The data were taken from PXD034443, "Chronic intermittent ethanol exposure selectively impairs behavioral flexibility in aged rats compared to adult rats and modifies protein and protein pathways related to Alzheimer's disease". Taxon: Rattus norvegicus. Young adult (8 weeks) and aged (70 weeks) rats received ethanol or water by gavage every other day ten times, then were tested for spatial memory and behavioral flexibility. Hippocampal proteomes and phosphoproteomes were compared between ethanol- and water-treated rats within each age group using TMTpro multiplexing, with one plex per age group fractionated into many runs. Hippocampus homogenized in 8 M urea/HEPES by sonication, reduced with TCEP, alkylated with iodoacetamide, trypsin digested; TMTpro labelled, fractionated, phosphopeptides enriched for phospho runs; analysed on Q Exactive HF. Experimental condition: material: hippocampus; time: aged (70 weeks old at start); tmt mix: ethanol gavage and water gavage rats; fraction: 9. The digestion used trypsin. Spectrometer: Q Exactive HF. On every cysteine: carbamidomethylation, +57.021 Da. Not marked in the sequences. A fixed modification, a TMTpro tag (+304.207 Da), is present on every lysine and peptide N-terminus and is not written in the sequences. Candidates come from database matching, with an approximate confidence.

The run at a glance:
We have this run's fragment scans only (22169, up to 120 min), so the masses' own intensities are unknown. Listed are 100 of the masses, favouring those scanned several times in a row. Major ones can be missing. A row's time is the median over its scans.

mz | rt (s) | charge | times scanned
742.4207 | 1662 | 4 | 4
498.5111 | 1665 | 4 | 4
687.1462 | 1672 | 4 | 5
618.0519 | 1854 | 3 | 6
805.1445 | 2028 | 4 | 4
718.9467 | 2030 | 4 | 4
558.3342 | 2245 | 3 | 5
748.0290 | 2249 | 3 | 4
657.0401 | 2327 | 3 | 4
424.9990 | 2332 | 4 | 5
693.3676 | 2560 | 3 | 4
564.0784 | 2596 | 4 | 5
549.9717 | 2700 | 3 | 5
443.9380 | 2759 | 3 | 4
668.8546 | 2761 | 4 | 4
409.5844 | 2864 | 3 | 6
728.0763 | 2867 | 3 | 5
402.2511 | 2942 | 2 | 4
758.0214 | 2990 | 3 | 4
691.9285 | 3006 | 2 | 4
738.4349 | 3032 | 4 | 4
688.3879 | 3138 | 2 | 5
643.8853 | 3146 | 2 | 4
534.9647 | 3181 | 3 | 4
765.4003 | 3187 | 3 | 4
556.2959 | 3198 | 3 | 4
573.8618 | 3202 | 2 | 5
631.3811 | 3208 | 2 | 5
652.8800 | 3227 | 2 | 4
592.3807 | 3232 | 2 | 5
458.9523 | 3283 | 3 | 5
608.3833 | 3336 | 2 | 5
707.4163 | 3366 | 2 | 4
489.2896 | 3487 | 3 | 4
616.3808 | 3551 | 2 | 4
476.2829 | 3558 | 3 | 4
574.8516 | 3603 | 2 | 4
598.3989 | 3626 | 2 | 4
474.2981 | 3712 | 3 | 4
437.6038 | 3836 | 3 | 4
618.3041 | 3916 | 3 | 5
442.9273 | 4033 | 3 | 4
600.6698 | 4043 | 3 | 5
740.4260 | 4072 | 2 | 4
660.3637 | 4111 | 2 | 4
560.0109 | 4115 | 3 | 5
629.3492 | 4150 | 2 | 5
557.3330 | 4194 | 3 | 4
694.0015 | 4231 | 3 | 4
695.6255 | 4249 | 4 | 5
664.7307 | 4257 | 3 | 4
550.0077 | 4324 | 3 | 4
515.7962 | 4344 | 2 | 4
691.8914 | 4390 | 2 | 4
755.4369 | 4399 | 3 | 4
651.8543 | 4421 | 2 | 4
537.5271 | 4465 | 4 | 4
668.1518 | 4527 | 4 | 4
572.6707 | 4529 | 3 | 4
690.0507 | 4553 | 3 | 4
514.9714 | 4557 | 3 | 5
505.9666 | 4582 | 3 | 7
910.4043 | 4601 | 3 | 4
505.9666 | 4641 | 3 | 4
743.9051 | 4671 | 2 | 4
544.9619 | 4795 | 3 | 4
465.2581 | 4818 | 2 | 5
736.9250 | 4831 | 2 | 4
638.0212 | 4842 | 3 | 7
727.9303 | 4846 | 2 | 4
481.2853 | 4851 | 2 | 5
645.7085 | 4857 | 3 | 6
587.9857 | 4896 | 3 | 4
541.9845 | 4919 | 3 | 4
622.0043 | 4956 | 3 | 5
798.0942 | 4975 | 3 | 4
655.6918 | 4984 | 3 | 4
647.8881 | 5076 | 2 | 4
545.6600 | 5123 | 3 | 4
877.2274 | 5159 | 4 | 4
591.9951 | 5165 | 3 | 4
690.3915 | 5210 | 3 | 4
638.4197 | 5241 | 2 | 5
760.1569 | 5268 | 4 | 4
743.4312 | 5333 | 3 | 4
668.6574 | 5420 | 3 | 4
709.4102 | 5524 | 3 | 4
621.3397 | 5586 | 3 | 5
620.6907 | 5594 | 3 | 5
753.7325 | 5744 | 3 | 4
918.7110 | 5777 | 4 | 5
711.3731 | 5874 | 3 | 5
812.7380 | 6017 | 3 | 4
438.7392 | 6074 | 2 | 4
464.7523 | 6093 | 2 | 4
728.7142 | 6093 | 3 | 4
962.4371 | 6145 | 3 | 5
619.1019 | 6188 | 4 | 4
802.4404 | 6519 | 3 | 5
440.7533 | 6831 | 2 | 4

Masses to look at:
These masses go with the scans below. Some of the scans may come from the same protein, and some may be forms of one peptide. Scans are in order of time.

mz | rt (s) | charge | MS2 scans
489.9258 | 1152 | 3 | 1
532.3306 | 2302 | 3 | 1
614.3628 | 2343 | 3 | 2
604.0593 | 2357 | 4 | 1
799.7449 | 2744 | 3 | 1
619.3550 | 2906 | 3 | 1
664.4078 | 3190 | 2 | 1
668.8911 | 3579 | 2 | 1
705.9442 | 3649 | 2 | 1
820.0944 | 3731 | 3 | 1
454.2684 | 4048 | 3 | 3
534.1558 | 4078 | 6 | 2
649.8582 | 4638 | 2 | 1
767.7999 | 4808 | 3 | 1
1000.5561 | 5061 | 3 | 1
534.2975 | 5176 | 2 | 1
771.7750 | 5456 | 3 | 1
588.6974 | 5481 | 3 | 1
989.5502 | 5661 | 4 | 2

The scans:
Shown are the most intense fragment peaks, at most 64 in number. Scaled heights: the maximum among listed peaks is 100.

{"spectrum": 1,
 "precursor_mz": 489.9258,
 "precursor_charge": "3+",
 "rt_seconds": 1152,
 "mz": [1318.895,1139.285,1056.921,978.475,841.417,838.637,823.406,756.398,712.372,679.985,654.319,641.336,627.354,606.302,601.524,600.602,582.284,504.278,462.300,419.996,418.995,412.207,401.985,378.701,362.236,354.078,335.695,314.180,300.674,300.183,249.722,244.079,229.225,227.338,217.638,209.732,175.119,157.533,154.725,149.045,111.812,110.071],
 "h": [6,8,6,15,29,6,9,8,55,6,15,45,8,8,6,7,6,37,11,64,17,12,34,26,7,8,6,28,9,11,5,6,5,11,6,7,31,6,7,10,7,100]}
Peak annotations: 110.07 [imm(H)], 175.12 [y1], 314.18 [b3++], 362.24 [b1], 378.70 [b4++], 412.21 [y7-H2O++], 462.30 [a2], 504.28 [y4], 627.35 [b3], 641.34 [y5], 712.37 [y6], 756.40 [b4], 823.41 [y7-H2O], 841.42 [y7], 978.48 [y8]
Sequence: GQHQ(deam)AHSLER (high, 99%)
Source protein: Myelin proteolipid protein (Plp1, P60203)

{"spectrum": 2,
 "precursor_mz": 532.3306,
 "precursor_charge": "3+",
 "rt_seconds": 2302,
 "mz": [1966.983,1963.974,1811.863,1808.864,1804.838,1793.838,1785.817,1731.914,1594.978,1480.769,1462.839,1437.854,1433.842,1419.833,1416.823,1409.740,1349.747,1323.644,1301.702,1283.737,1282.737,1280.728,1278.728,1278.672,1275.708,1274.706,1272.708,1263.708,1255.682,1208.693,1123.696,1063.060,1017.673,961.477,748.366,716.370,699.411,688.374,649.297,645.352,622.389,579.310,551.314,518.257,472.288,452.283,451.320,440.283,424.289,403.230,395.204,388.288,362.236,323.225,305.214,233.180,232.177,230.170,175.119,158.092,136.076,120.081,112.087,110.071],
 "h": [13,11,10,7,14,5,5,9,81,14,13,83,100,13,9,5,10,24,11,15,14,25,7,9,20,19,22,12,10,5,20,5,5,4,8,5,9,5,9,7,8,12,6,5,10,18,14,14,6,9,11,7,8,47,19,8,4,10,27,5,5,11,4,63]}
Peak annotations: 112.09 [imm(R-NH3)], 158.09 [y1-NH3], 175.12 [y1], 305.21 [tag ion], 472.29 [y4], 1017.67 [y6], 1123.70 [b5], 1594.98 [parent]
Sequence: SGELKPLSR (low, 45%) or something unlisted (low, 55%)
Source protein: Protein sprouty homolog 2 (Spry2, Q5HZA2), if the peptide is right

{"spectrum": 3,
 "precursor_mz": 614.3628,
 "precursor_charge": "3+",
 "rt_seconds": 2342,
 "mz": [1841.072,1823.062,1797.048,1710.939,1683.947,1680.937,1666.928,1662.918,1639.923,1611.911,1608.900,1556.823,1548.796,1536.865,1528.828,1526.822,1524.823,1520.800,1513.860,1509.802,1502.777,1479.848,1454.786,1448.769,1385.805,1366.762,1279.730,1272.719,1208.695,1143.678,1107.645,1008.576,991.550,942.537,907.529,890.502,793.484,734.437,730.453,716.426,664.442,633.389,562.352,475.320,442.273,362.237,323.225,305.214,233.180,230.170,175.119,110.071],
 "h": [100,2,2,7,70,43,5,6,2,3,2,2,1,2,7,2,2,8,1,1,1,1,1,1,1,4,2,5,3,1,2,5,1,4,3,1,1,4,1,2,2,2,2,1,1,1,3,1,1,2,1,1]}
Peak annotations: 175.12 [y1], 305.21 [tag ion], 362.24 [b1], 475.32 [b2], 562.35 [b3], 633.39 [b4], 664.44 [y3], 716.43 [b5-H2O], 734.44 [b5], 793.48 [y4], 890.50 [y6-NH3], 907.53 [y6], 991.55 [y7-NH3], 1008.58 [y7], 1107.65 [y8], 1208.70 [y9], 1279.73 [y10], 1366.76 [y11], 1479.85 [y12], 1841.07 [parent]
Sequence: GLSATVTGGQ(deam)KGR (fairly high, 90%)
Source protein: Myelin proteolipid protein (Plp1, P60203)

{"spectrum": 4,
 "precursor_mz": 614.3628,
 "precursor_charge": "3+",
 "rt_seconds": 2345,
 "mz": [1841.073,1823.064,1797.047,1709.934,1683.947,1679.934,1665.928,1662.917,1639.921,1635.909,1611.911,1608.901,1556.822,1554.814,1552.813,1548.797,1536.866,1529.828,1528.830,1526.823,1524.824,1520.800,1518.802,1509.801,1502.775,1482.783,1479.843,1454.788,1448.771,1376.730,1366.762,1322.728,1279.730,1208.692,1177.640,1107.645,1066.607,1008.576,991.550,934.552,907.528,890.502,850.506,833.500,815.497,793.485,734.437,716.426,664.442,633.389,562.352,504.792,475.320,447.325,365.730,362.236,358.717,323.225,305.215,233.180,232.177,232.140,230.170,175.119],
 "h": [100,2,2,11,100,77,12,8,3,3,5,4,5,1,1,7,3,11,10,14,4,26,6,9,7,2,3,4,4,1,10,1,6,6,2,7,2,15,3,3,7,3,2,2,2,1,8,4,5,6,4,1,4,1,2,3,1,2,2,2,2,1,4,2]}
Same precursor as scan 3 and at about the same time. The peaks in common include scan 3's y4, y6, y7, y8, y9, y10, y11 and y12.
Peak annotations: 175.12 [y1], 232.14 [y2], 305.22 [tag ion], 362.24 [b1], 447.33 [a2], 475.32 [b2], 504.79 [y7++], 562.35 [b3], 633.39 [b4], 664.44 [y3], 716.43 [b5-H2O], 734.44 [b5], 793.49 [y4], 815.50 [b6-H2O], 833.50 [b6], 850.51 [y5], 890.50 [y6-NH3], 907.53 [y6], 934.55 [b7], 991.55 [y7-NH3], 1008.58 [y7], 1107.65 [y8], 1177.64 [b10], 1208.69 [y9], 1279.73 [y10], 1366.76 [y11], 1479.84 [y12], 1841.07 [parent]
Sequence: GLSATVTGGQ(deam)KGR (high, 99%)
Source protein: Myelin proteolipid protein (Plp1, P60203)

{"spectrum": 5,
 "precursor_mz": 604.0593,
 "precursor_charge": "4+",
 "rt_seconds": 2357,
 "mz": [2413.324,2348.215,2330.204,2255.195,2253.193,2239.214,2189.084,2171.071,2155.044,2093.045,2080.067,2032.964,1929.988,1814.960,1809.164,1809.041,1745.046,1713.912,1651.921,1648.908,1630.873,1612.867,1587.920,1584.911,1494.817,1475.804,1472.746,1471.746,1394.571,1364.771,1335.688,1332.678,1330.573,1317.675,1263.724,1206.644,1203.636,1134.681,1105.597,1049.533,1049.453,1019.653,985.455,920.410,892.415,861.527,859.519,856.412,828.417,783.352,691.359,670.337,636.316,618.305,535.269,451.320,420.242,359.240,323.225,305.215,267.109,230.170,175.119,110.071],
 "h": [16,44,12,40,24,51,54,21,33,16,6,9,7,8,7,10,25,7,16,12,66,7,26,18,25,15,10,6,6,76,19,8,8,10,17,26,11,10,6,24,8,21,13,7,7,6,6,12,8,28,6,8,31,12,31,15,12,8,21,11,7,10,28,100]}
Peak annotations: 110.07 [imm(H)], 175.12 [y1], 305.22 [tag ion], 359.24 [y3], 420.24 [b1], 535.27 [b2], 618.31 [b3-H2O], 636.32 [b3], 783.35 [b4], 856.41 [b5-CH4SO], 892.42 [a5], 920.41 [b5], 985.46 [b6-CH4SO], 1019.65 [y6], 1049.45 [b6], 1134.68 [y7], 1263.72 [y8], 1330.57 [b9-CH4SO], 1364.77 [y9], 1394.57 [b9], 1475.80 [y10-H2O], 1612.87 [y11-H2O], 1630.87 [y11], 1713.91 [y12-CH4SO], 1814.96 [y13-CH4SO], 1929.99 [y14-CH4SO]
Sequence: DDTM(ox)HETEDVKEAIR (high, 99%)
Source protein: Cytochrome b-c1 complex subunit 7 (Uqcrb, K3W4V0)

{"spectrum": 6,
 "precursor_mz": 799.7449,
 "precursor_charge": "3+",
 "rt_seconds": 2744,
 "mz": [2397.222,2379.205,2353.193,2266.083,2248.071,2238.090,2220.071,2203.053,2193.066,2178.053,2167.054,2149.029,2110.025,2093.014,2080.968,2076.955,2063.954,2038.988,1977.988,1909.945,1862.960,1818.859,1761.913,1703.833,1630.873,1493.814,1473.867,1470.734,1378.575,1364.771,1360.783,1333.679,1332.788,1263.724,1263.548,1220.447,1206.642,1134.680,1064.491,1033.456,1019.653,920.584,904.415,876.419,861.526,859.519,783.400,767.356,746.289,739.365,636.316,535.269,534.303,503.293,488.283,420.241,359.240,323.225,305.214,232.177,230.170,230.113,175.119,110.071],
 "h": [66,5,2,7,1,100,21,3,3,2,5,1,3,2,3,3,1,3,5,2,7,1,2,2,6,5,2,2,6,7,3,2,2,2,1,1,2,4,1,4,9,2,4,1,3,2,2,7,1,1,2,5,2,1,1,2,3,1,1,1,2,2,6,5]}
Relative to scan 5, the neutral mass is about 16.00 Da lighter. The peaks in common include that scan's b3, y1, y3, y6, y7, y8, y9 and y11. Shifted by that mass: that scan's b4 to 767.36, b5 to 904.42, b6 to 1033.46, b9 to 1378.58.
Peak annotations: 110.07 [imm(H)], 175.12 [y1], 305.21 [tag ion], 359.24 [y3], 420.24 [b1], 488.28 [y4], 535.27 [b2], 636.32 [b3], 739.37 [a4], 767.36 [b4], 876.42 [a5], 904.42 [b5], 920.58 [y5], 1019.65 [y6], 1033.46 [b6], 1134.68 [y7], 1263.55 [b8], 1263.72 [y8], 1364.77 [y9], 1378.58 [b9], 1493.81 [y10], 1630.87 [y11], 1761.91 [y12], 1862.96 [y13], 1909.95 [b11], 1977.99 [y14], 2038.99 [b12], 2093.01 [b13-NH3], 2110.03 [b13], 2397.22 [parent]
Sequence: DDTMHETEDVKEAIR (high, 99%)
Source protein: Cytochrome b-c1 complex subunit 7 (Uqcrb, K3W4V0)

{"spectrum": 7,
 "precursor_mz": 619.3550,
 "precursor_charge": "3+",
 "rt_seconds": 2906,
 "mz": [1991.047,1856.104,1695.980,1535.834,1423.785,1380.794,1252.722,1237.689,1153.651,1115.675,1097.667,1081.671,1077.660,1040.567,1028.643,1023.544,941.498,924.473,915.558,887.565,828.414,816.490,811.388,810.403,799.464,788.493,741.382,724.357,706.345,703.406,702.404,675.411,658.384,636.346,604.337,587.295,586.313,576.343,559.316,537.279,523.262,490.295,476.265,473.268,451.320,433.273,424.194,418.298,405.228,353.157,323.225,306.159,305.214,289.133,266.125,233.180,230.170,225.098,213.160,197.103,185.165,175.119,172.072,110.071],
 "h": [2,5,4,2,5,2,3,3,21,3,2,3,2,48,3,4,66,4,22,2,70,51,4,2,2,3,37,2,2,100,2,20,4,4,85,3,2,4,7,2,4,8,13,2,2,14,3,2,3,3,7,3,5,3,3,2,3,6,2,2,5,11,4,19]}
Peak annotations: 110.07 [imm(H)], 172.07 [int GN], 175.12 [y1], 185.17 [int VL-CO], 197.10 [int SH-CO], 213.16 [int VL], 225.10 [int SH], 266.13 [int HQ], 289.13 [y2-NH3], 305.21 [tag ion], 306.16 [y2], 353.16 [int SHQ], 405.23 [y3], 424.19 [int SHQA], 433.27 [b1], 473.27 [b2-NH3], 476.27 [y4], 490.30 [b2], 576.34 [a3], 587.30 [y5-NH3], 604.34 [b3], 675.41 [a4], 703.41 [b4], 724.36 [y6-NH3], 741.38 [y6], 788.49 [a5], 799.46 [b5-NH3], 810.40 [y7-H2O], 811.39 [y7-NH3], 816.49 [b5], 828.41 [y7], 887.57 [a6], 915.56 [b6], 924.47 [y8-NH3], 941.50 [y8], 1023.54 [y9-NH3], 1028.64 [b7], 1040.57 [y9], 1097.67 [b8-H2O], 1115.68 [b8], 1153.65 [y10], 1380.79 [b10], 1423.79 [y13]
Sequence: QGNVLVISHQAVMR (high, 99%)
Source protein: 6-phosphofructo-2-kinase/fructose-2,6-bisphosphatase 2 (Pfkfb2, Q9JJH5)

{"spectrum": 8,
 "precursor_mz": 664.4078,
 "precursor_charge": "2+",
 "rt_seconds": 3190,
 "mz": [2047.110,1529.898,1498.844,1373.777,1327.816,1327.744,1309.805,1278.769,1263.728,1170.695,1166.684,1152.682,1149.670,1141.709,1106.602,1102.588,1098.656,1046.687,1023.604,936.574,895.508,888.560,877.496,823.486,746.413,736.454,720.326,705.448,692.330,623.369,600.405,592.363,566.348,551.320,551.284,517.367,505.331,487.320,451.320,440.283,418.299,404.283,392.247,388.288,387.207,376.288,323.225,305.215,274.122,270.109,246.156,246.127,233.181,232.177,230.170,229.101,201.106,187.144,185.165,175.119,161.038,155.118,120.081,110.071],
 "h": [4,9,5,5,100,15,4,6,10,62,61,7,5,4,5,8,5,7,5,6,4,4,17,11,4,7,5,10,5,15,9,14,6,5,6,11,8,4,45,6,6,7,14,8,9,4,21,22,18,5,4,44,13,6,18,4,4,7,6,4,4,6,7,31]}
Peak annotations: 305.22 [tag ion], 392.25 [b1], 451.32 [y1], 487.32 [b2-H2O], 505.33 [b2], 566.35 [y2], 592.36 [b3], 623.37 [y3], 705.45 [b4], 736.45 [y4], 823.49 [y5], 877.50 [b6], 936.57 [y6], 1327.82 [parent]
Sequence: SLSLGDK (high, 99%)
Source protein: Synergin gamma (Synrg, Q9JKC9)

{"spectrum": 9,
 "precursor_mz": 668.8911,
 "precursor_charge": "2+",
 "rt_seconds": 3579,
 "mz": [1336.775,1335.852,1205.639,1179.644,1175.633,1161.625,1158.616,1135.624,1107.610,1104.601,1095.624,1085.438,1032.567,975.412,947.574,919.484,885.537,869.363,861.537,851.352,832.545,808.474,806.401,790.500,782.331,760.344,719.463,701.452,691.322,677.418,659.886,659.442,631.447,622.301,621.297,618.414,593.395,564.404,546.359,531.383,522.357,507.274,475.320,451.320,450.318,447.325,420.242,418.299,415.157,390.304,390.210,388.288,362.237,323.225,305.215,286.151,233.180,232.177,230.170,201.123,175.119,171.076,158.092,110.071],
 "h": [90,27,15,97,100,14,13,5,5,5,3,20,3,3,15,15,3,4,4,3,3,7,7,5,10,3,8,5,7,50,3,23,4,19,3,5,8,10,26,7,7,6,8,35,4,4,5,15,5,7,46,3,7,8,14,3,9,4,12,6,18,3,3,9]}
Peak annotations: 158.09 [y1-NH3], 175.12 [y1], 286.15 [y2-NH3], 305.22 [tag ion], 390.21 [y3], 390.30 [a1], 418.30 [b1], 531.38 [b2], 618.41 [b3], 659.89 [parent-H2O++], 701.45 [b4-H2O], 719.46 [b4], 806.40 [y7], 832.55 [b5], 919.48 [y8], 947.57 [b6], 1336.78 [parent]
Sequence: ILSTIDSQR (high, 99%)
Source protein: RIKEN cDNA D430041D05 gene like (G2, A0A8I6GJS5)

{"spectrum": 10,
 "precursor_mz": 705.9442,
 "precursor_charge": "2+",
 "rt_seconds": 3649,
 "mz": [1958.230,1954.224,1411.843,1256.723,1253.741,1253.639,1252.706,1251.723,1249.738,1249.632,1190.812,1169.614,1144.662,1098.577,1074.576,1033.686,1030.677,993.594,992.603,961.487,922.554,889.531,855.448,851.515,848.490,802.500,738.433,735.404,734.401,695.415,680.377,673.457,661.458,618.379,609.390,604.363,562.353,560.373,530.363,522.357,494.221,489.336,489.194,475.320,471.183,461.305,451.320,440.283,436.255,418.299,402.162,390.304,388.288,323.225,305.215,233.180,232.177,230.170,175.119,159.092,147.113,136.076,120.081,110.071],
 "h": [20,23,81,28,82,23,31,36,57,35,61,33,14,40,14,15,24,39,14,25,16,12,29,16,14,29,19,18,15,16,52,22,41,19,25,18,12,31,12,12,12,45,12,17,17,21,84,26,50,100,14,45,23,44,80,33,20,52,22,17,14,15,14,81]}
Peak annotations: 305.22 [tag ion], 390.30 [a1], 418.30 [b1], 451.32 [y1], 489.34 [b2], 522.36 [y2], 560.37 [b3], 609.39 [y3], 673.46 [b4], 738.43 [y4], 802.50 [b5], 851.52 [y5], 889.53 [b6], 922.55 [y6], 993.59 [y7]
Sequence: IAALESAK (high, 99%)
Source protein: Collagen type XXV alpha 1 chain (Col25a1, M0RAM0)

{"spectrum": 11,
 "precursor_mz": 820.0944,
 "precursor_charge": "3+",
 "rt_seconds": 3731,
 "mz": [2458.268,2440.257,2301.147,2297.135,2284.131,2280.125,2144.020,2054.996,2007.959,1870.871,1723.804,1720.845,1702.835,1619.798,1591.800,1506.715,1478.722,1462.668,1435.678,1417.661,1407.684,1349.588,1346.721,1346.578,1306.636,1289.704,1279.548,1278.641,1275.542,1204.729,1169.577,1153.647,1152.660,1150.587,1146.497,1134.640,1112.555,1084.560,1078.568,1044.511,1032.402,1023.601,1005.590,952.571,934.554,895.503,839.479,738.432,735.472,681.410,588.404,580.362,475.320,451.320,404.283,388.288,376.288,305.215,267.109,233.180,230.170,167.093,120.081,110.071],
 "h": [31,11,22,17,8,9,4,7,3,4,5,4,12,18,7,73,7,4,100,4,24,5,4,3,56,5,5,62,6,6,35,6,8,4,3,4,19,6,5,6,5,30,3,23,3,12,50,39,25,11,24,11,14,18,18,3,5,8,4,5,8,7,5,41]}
Peak annotations: 110.07 [imm(H)], 120.08 [imm(F)], 267.11 [int HE], 305.22 [tag ion], 376.29 [a1], 404.28 [b1], 451.32 [y1], 475.32 [b2], 580.36 [y2], 588.40 [b3], 681.41 [y3], 735.47 [b4], 738.43 [y4], 839.48 [y5], 895.50 [b5], 934.55 [y6-H2O], 952.57 [y6], 1005.59 [y7-H2O], 1023.60 [y7], 1084.56 [a7], 1112.56 [b7], 1134.64 [y8-H2O], 1169.58 [b8], 1278.64 [a9], 1289.70 [y9], 1306.64 [b9], 1346.72 [y10], 1407.68 [a10], 1417.66 [b10-H2O], 1435.68 [b10], 1478.72 [a11], 1506.72 [b11], 1591.80 [a12], 1619.80 [b12], 1702.84 [b13-H2O], 1720.85 [b13], 1723.80 [y13], 1870.87 [y14], 2007.96 [b16], 2055.00 [y16], 2458.27 [parent]
Sequence: VALFCGCGHEALTGTEK (high, 99%)
Source protein: Myelin proteolipid protein (Plp1, P60203)

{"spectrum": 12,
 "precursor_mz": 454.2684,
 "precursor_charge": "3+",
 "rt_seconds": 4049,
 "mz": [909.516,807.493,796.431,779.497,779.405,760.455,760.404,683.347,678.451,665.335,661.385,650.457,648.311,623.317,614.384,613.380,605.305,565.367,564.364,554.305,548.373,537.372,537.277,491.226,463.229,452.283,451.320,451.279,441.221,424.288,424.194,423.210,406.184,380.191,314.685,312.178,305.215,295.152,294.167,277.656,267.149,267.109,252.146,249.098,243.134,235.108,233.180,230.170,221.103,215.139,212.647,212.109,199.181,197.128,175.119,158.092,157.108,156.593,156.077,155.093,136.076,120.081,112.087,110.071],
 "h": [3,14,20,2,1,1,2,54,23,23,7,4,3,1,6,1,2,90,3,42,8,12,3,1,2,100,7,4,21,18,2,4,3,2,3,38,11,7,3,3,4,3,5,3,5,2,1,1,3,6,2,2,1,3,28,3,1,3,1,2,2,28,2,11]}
Peak annotations: 110.07 [imm(H)], 112.09 [imm(R-NH3)], 120.08 [imm(F)], 156.59 [y2++], 157.11 [y1-H2O], 158.09 [y1-NH3], 175.12 [y1], 212.11 [y3-H2O++], 215.14 [int LE-CO], 243.13 [int LE], 249.10 [int EH-H2O], 267.11 [int EH], 277.66 [y4++], 294.17 [y2-H2O], 295.15 [y2-NH3], 305.22 [tag ion], 312.18 [y2], 380.19 [int LEH], 423.21 [y3-H2O], 424.19 [y3-NH3], 424.29 [a1], 441.22 [y3], 452.28 [b1], 537.28 [y4-NH3], 537.37 [a2], 554.31 [y4], 565.37 [b2], 650.46 [a3], 665.34 [y5-H2O], 678.45 [b3], 683.35 [y5], 779.41 [y6-NH3], 779.50 [a4], 796.43 [y6], 807.49 [b4], 909.52 [y7]
Sequence: FLLELEHR (high, 99%)
Source protein: Ephexin-1 (Ngef, Q5BKC9)

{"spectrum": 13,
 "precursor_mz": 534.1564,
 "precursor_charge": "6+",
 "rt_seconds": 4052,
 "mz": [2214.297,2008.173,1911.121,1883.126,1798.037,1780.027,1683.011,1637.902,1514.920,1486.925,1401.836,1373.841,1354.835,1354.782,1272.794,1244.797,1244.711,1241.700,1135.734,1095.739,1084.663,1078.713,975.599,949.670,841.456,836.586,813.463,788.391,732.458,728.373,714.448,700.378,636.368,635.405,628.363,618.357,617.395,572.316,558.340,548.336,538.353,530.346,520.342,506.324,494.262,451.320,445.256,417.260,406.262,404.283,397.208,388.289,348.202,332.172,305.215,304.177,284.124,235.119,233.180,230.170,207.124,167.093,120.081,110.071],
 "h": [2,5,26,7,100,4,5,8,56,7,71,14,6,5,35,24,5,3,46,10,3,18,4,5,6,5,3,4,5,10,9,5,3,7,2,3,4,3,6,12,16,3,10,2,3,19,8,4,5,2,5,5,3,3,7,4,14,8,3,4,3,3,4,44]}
Peak annotations: 110.07 [imm(H)], 207.12 [int PH-CO], 235.12 [int PH], 284.12 [int PAD], 305.22 [tag ion], 332.17 [int PPH], 348.20 [int PHL], 397.21 [int LPAD], 404.28 [b1], 445.26 [int LPPH], 451.32 [y1], 494.26 [int PADLP], 520.34 [y2-H2O], 538.35 [y2], 558.34 [int PPHLI], 617.40 [y3-H2O], 635.41 [y3], 714.45 [y4-H2O], 732.46 [y4], 836.59 [b2], 949.67 [b3], 1078.71 [b4], 1135.73 [b5], 1244.80 [a6], 1272.79 [b6], 1373.84 [a7], 1401.84 [b7], 1486.93 [a8], 1514.92 [b8], 1683.01 [b10], 1780.03 [b11-H2O], 1798.04 [b11], 1883.13 [a12], 1911.12 [b12], 2008.17 [b13]
Sequence: VKLEGHELPADLPPHLIPPSK (high, 99%)
Source protein: EH domain-containing protein 1 (Ehd1, Q641Z6)

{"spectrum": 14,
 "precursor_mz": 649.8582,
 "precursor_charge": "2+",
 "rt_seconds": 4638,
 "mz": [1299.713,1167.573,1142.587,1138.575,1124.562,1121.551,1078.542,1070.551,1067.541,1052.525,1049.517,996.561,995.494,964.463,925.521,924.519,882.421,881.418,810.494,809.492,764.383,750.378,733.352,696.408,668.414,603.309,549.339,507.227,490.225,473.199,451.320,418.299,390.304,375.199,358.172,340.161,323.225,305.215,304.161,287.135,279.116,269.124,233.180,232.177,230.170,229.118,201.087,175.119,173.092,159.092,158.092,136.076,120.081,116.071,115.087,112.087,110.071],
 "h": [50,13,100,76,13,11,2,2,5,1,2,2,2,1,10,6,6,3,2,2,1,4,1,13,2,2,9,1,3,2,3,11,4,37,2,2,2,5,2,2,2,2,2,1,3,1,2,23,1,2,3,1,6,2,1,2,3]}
Peak annotations: 112.09 [imm(R-NH3)], 120.08 [imm(F)], 158.09 [y1-NH3], 175.12 [y1], 287.14 [y2-NH3], 304.16 [y2], 305.22 [tag ion], 358.17 [y3-NH3], 375.20 [y3], 390.30 [a1], 418.30 [b1], 473.20 [y4-NH3], 490.23 [y4], 507.23 [int MFLD], 549.34 [b2], 603.31 [y5], 668.41 [a3], 696.41 [b3], 733.35 [y6-NH3], 750.38 [y6], 809.49 [b4], 881.42 [y7], 924.52 [b5]
Sequence: LMFLDAER (high, 99%)
Source protein: Transmembrane protein 63B (Tmem63b, A0ABK0LLA6)

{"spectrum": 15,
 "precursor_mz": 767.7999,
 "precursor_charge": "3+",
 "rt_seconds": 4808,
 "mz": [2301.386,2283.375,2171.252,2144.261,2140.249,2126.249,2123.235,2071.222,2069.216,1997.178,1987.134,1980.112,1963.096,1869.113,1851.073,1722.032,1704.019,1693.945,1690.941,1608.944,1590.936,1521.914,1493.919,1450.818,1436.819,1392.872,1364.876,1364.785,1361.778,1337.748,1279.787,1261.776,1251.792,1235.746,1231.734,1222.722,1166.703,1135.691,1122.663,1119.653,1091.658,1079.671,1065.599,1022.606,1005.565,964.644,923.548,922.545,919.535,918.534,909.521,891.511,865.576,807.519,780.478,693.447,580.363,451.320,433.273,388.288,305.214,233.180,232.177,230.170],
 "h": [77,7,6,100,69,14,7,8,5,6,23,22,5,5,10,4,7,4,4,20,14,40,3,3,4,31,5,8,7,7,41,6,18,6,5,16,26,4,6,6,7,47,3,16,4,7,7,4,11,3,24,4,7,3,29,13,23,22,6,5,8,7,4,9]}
Peak annotations: 305.21 [tag ion], 433.27 [b1], 451.32 [y1], 580.36 [y2], 693.45 [y3], 780.48 [y4], 865.58 [b2], 891.51 [y5-H2O], 909.52 [y5], 964.64 [b3], 1022.61 [y6], 1079.67 [b4], 1135.69 [y7], 1166.70 [b5], 1222.72 [y8], 1251.79 [a6], 1261.78 [b6-H2O], 1279.79 [b6], 1337.75 [y9], 1364.88 [a7], 1392.87 [b7], 1436.82 [y10], 1493.92 [a8], 1521.91 [b8], 1590.94 [b9-H2O], 1608.94 [b9], 1704.02 [b10-H2O], 1722.03 [b10], 1851.07 [b11], 1869.11 [y11], 2301.39 [parent]
Sequence: QKVDSLLESLEK (high, 99%)
Source protein: Heterogeneous nuclear ribonucleoprotein C (Hnrnpc, G3V9R8)

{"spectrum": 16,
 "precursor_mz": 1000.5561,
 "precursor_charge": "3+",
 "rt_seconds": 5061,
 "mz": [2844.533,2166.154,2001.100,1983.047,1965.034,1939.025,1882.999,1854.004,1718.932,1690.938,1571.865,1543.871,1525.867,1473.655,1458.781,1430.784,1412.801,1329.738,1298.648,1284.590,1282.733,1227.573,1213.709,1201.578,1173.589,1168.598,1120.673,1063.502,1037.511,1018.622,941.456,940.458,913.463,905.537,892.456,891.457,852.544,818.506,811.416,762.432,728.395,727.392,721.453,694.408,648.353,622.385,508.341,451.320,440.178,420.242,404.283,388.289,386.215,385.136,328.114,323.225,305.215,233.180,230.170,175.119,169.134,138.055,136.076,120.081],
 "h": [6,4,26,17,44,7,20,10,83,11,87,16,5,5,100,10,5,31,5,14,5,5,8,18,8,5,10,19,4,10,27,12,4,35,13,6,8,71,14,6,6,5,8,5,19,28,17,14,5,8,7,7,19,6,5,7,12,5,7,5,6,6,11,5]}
Peak annotations: 120.08 [imm(F)], 136.08 [imm(Y)], 305.22 [tag ion], 420.24 [b1], 451.32 [y1], 508.34 [y2], 622.39 [y3], 721.45 [y4], 818.51 [y5], 852.54 [b2], 905.54 [y6], 1018.62 [y7], 1213.71 [b5], 1282.73 [y9], 1525.87 [y11-NH3]
Sequence: DKPTYDEIFYTLSPVNGK (high, 99%)
Source protein: EH domain-containing protein 1 (Ehd1, Q641Z6)
Probable second peptide in the scan: VEDYEPYPDDGMGYGDYPMLPNR, 3+, precursor 999.78. Ions: 175.12 [y1], 386.22 [y3], 648.35 [b3], 727.39 [y6], 811.42 [b4], 940.46 [b5], 1037.51 [b6]

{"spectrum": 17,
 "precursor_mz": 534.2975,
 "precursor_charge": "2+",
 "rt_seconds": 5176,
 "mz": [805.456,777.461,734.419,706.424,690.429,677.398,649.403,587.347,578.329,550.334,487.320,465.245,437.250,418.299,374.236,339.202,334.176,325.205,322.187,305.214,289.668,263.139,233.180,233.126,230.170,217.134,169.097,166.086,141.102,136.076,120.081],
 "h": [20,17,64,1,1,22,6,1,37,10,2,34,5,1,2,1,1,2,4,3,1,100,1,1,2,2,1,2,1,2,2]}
Peak annotations: 120.08 [imm(F)], 141.10 [int AP-CO], 166.09 [y1], 169.10 [int AP], 263.14 [y2], 305.21 [tag ion], 334.18 [y3], 437.25 [a1], 465.25 [b1], 550.33 [a2], 578.33 [b2], 649.40 [a3], 677.40 [b3], 706.42 [a4], 734.42 [b4], 777.46 [a5], 805.46 [b5]
Sequence: CLVGAPF (high, 99%)
Source protein: Myelin proteolipid protein (Plp1, P60203)

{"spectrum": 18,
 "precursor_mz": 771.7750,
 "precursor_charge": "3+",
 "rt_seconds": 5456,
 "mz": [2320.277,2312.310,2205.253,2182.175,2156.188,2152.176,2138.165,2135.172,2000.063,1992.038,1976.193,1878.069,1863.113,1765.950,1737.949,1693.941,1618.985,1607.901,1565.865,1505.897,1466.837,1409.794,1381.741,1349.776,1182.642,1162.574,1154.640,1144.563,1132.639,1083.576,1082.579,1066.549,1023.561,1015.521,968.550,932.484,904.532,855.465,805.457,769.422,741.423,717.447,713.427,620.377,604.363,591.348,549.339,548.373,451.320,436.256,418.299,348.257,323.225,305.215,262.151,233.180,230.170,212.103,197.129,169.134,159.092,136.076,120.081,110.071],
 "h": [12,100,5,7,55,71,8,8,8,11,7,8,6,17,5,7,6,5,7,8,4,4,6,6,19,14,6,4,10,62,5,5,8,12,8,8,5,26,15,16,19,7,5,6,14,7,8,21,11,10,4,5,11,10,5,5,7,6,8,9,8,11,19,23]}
Peak annotations: none made
Sequence: none found

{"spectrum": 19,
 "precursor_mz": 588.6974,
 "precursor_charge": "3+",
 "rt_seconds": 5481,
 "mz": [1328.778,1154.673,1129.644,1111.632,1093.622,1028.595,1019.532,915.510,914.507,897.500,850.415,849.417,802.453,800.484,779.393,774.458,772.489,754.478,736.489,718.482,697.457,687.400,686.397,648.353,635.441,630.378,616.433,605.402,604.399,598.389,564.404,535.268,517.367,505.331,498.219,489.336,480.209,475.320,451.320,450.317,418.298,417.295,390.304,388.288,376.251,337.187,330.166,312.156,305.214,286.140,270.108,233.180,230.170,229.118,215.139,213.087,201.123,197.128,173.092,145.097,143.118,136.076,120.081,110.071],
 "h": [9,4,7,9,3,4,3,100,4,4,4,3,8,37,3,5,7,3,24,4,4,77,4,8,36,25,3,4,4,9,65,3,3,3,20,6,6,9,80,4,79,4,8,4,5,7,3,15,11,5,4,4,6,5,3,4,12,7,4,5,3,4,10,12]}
Peak annotations: 145.10 [int TA-CO], 173.09 [int TA], 197.13 [int LT-H2O], 201.12 [int LD-CO], 213.09 [int PD], 215.14 [int LT], 229.12 [int LD], 270.11 [int PDG], 286.14 [int DGL], 305.21 [tag ion], 312.16 [int DLT-H2O], 330.17 [int DLT], 390.30 [a1], 418.30 [b1], 451.32 [y1], 498.22 [int PDGLD], 564.40 [y2], 630.38 [b3], 635.44 [y3], 687.40 [b4], 718.48 [y4-H2O], 736.49 [y4], 772.49 [a5], 800.48 [b5], 897.50 [b6-H2O], 915.51 [b6], 1028.60 [b7], 1111.63 [b8-H2O], 1129.64 [b8], 1328.78 [y10-H2O]
Sequence: LPDGLDLTALK (high, 99%)
Source protein: von Willebrand factor A domain containing 5B2 (Vwa5b2, D4A7U5)

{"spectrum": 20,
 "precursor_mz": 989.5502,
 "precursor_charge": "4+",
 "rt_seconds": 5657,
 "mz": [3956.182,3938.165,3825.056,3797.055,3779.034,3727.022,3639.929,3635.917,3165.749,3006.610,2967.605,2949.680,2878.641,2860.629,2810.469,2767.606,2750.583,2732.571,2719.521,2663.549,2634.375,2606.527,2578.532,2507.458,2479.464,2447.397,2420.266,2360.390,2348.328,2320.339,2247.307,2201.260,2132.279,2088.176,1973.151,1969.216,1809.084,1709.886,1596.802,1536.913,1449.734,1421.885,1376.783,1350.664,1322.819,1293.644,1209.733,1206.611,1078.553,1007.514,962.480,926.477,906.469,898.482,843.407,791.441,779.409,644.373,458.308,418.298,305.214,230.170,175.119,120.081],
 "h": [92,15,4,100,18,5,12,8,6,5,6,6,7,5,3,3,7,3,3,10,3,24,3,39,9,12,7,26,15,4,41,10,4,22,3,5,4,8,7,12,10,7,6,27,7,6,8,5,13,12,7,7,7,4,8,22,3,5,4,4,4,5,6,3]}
Peak annotations: none made
Sequence: not identified

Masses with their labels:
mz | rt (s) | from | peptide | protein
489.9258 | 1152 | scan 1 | GQHQ(deam)AHSLER | Plp1
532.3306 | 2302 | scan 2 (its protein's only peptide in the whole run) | SGELKPLSR (only a guess) | Spry2, if the peptide is right (rests on one peptide)
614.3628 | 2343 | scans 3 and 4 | GLSATVTGGQ(deam)KGR | Plp1
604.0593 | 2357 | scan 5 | DDTM(ox)HETEDVKEAIR | Uqcrb
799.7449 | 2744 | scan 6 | DDTMHETEDVKEAIR | Uqcrb
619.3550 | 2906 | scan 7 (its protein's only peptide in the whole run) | QGNVLVISHQAVMR | Pfkfb2 (rests on one peptide)
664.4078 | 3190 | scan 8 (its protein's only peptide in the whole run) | SLSLGDK | Synrg (rests on one peptide)
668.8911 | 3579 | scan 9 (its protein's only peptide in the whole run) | ILSTIDSQR | RIKEN cDNA D430041D05 gene like (A0A8I6GJS5) (rests on one peptide)
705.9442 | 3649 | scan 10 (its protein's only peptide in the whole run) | IAALESAK | Col25a1 (rests on one peptide)
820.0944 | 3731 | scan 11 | VALFCGCGHEALTGTEK | Plp1
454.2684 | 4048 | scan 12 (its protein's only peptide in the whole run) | FLLELEHR | Ngef (rests on one peptide)
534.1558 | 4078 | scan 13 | VKLEGHELPADLPPHLIPPSK | Ehd1
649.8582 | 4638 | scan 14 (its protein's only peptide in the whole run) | LMFLDAER | Tmem63b (rests on one peptide)
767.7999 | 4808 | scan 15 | QKVDSLLESLEK | Hnrnpc
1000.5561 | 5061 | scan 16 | DKPTYDEIFYTLSPVNGK | Ehd1
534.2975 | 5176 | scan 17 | CLVGAPF | Plp1
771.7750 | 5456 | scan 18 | unknown | -
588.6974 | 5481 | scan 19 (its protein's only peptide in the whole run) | LPDGLDLTALK | Vwa5b2 (rests on one peptide)
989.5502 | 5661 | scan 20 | unknown | -

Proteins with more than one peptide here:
- Scans 1, 3, 4, 11 and 17: 4 peptides of Myelin proteolipid protein (Plp1, P60203). These scans cover residues 10-16, 29-45, 112-124 and 128-137 of its 277 residues.
- Scans 13 and 16: 2 peptides of EH domain-containing protein 1 (Ehd1, Q641Z6). These scans cover residues 444-461 and 510-530 of its 534 residues.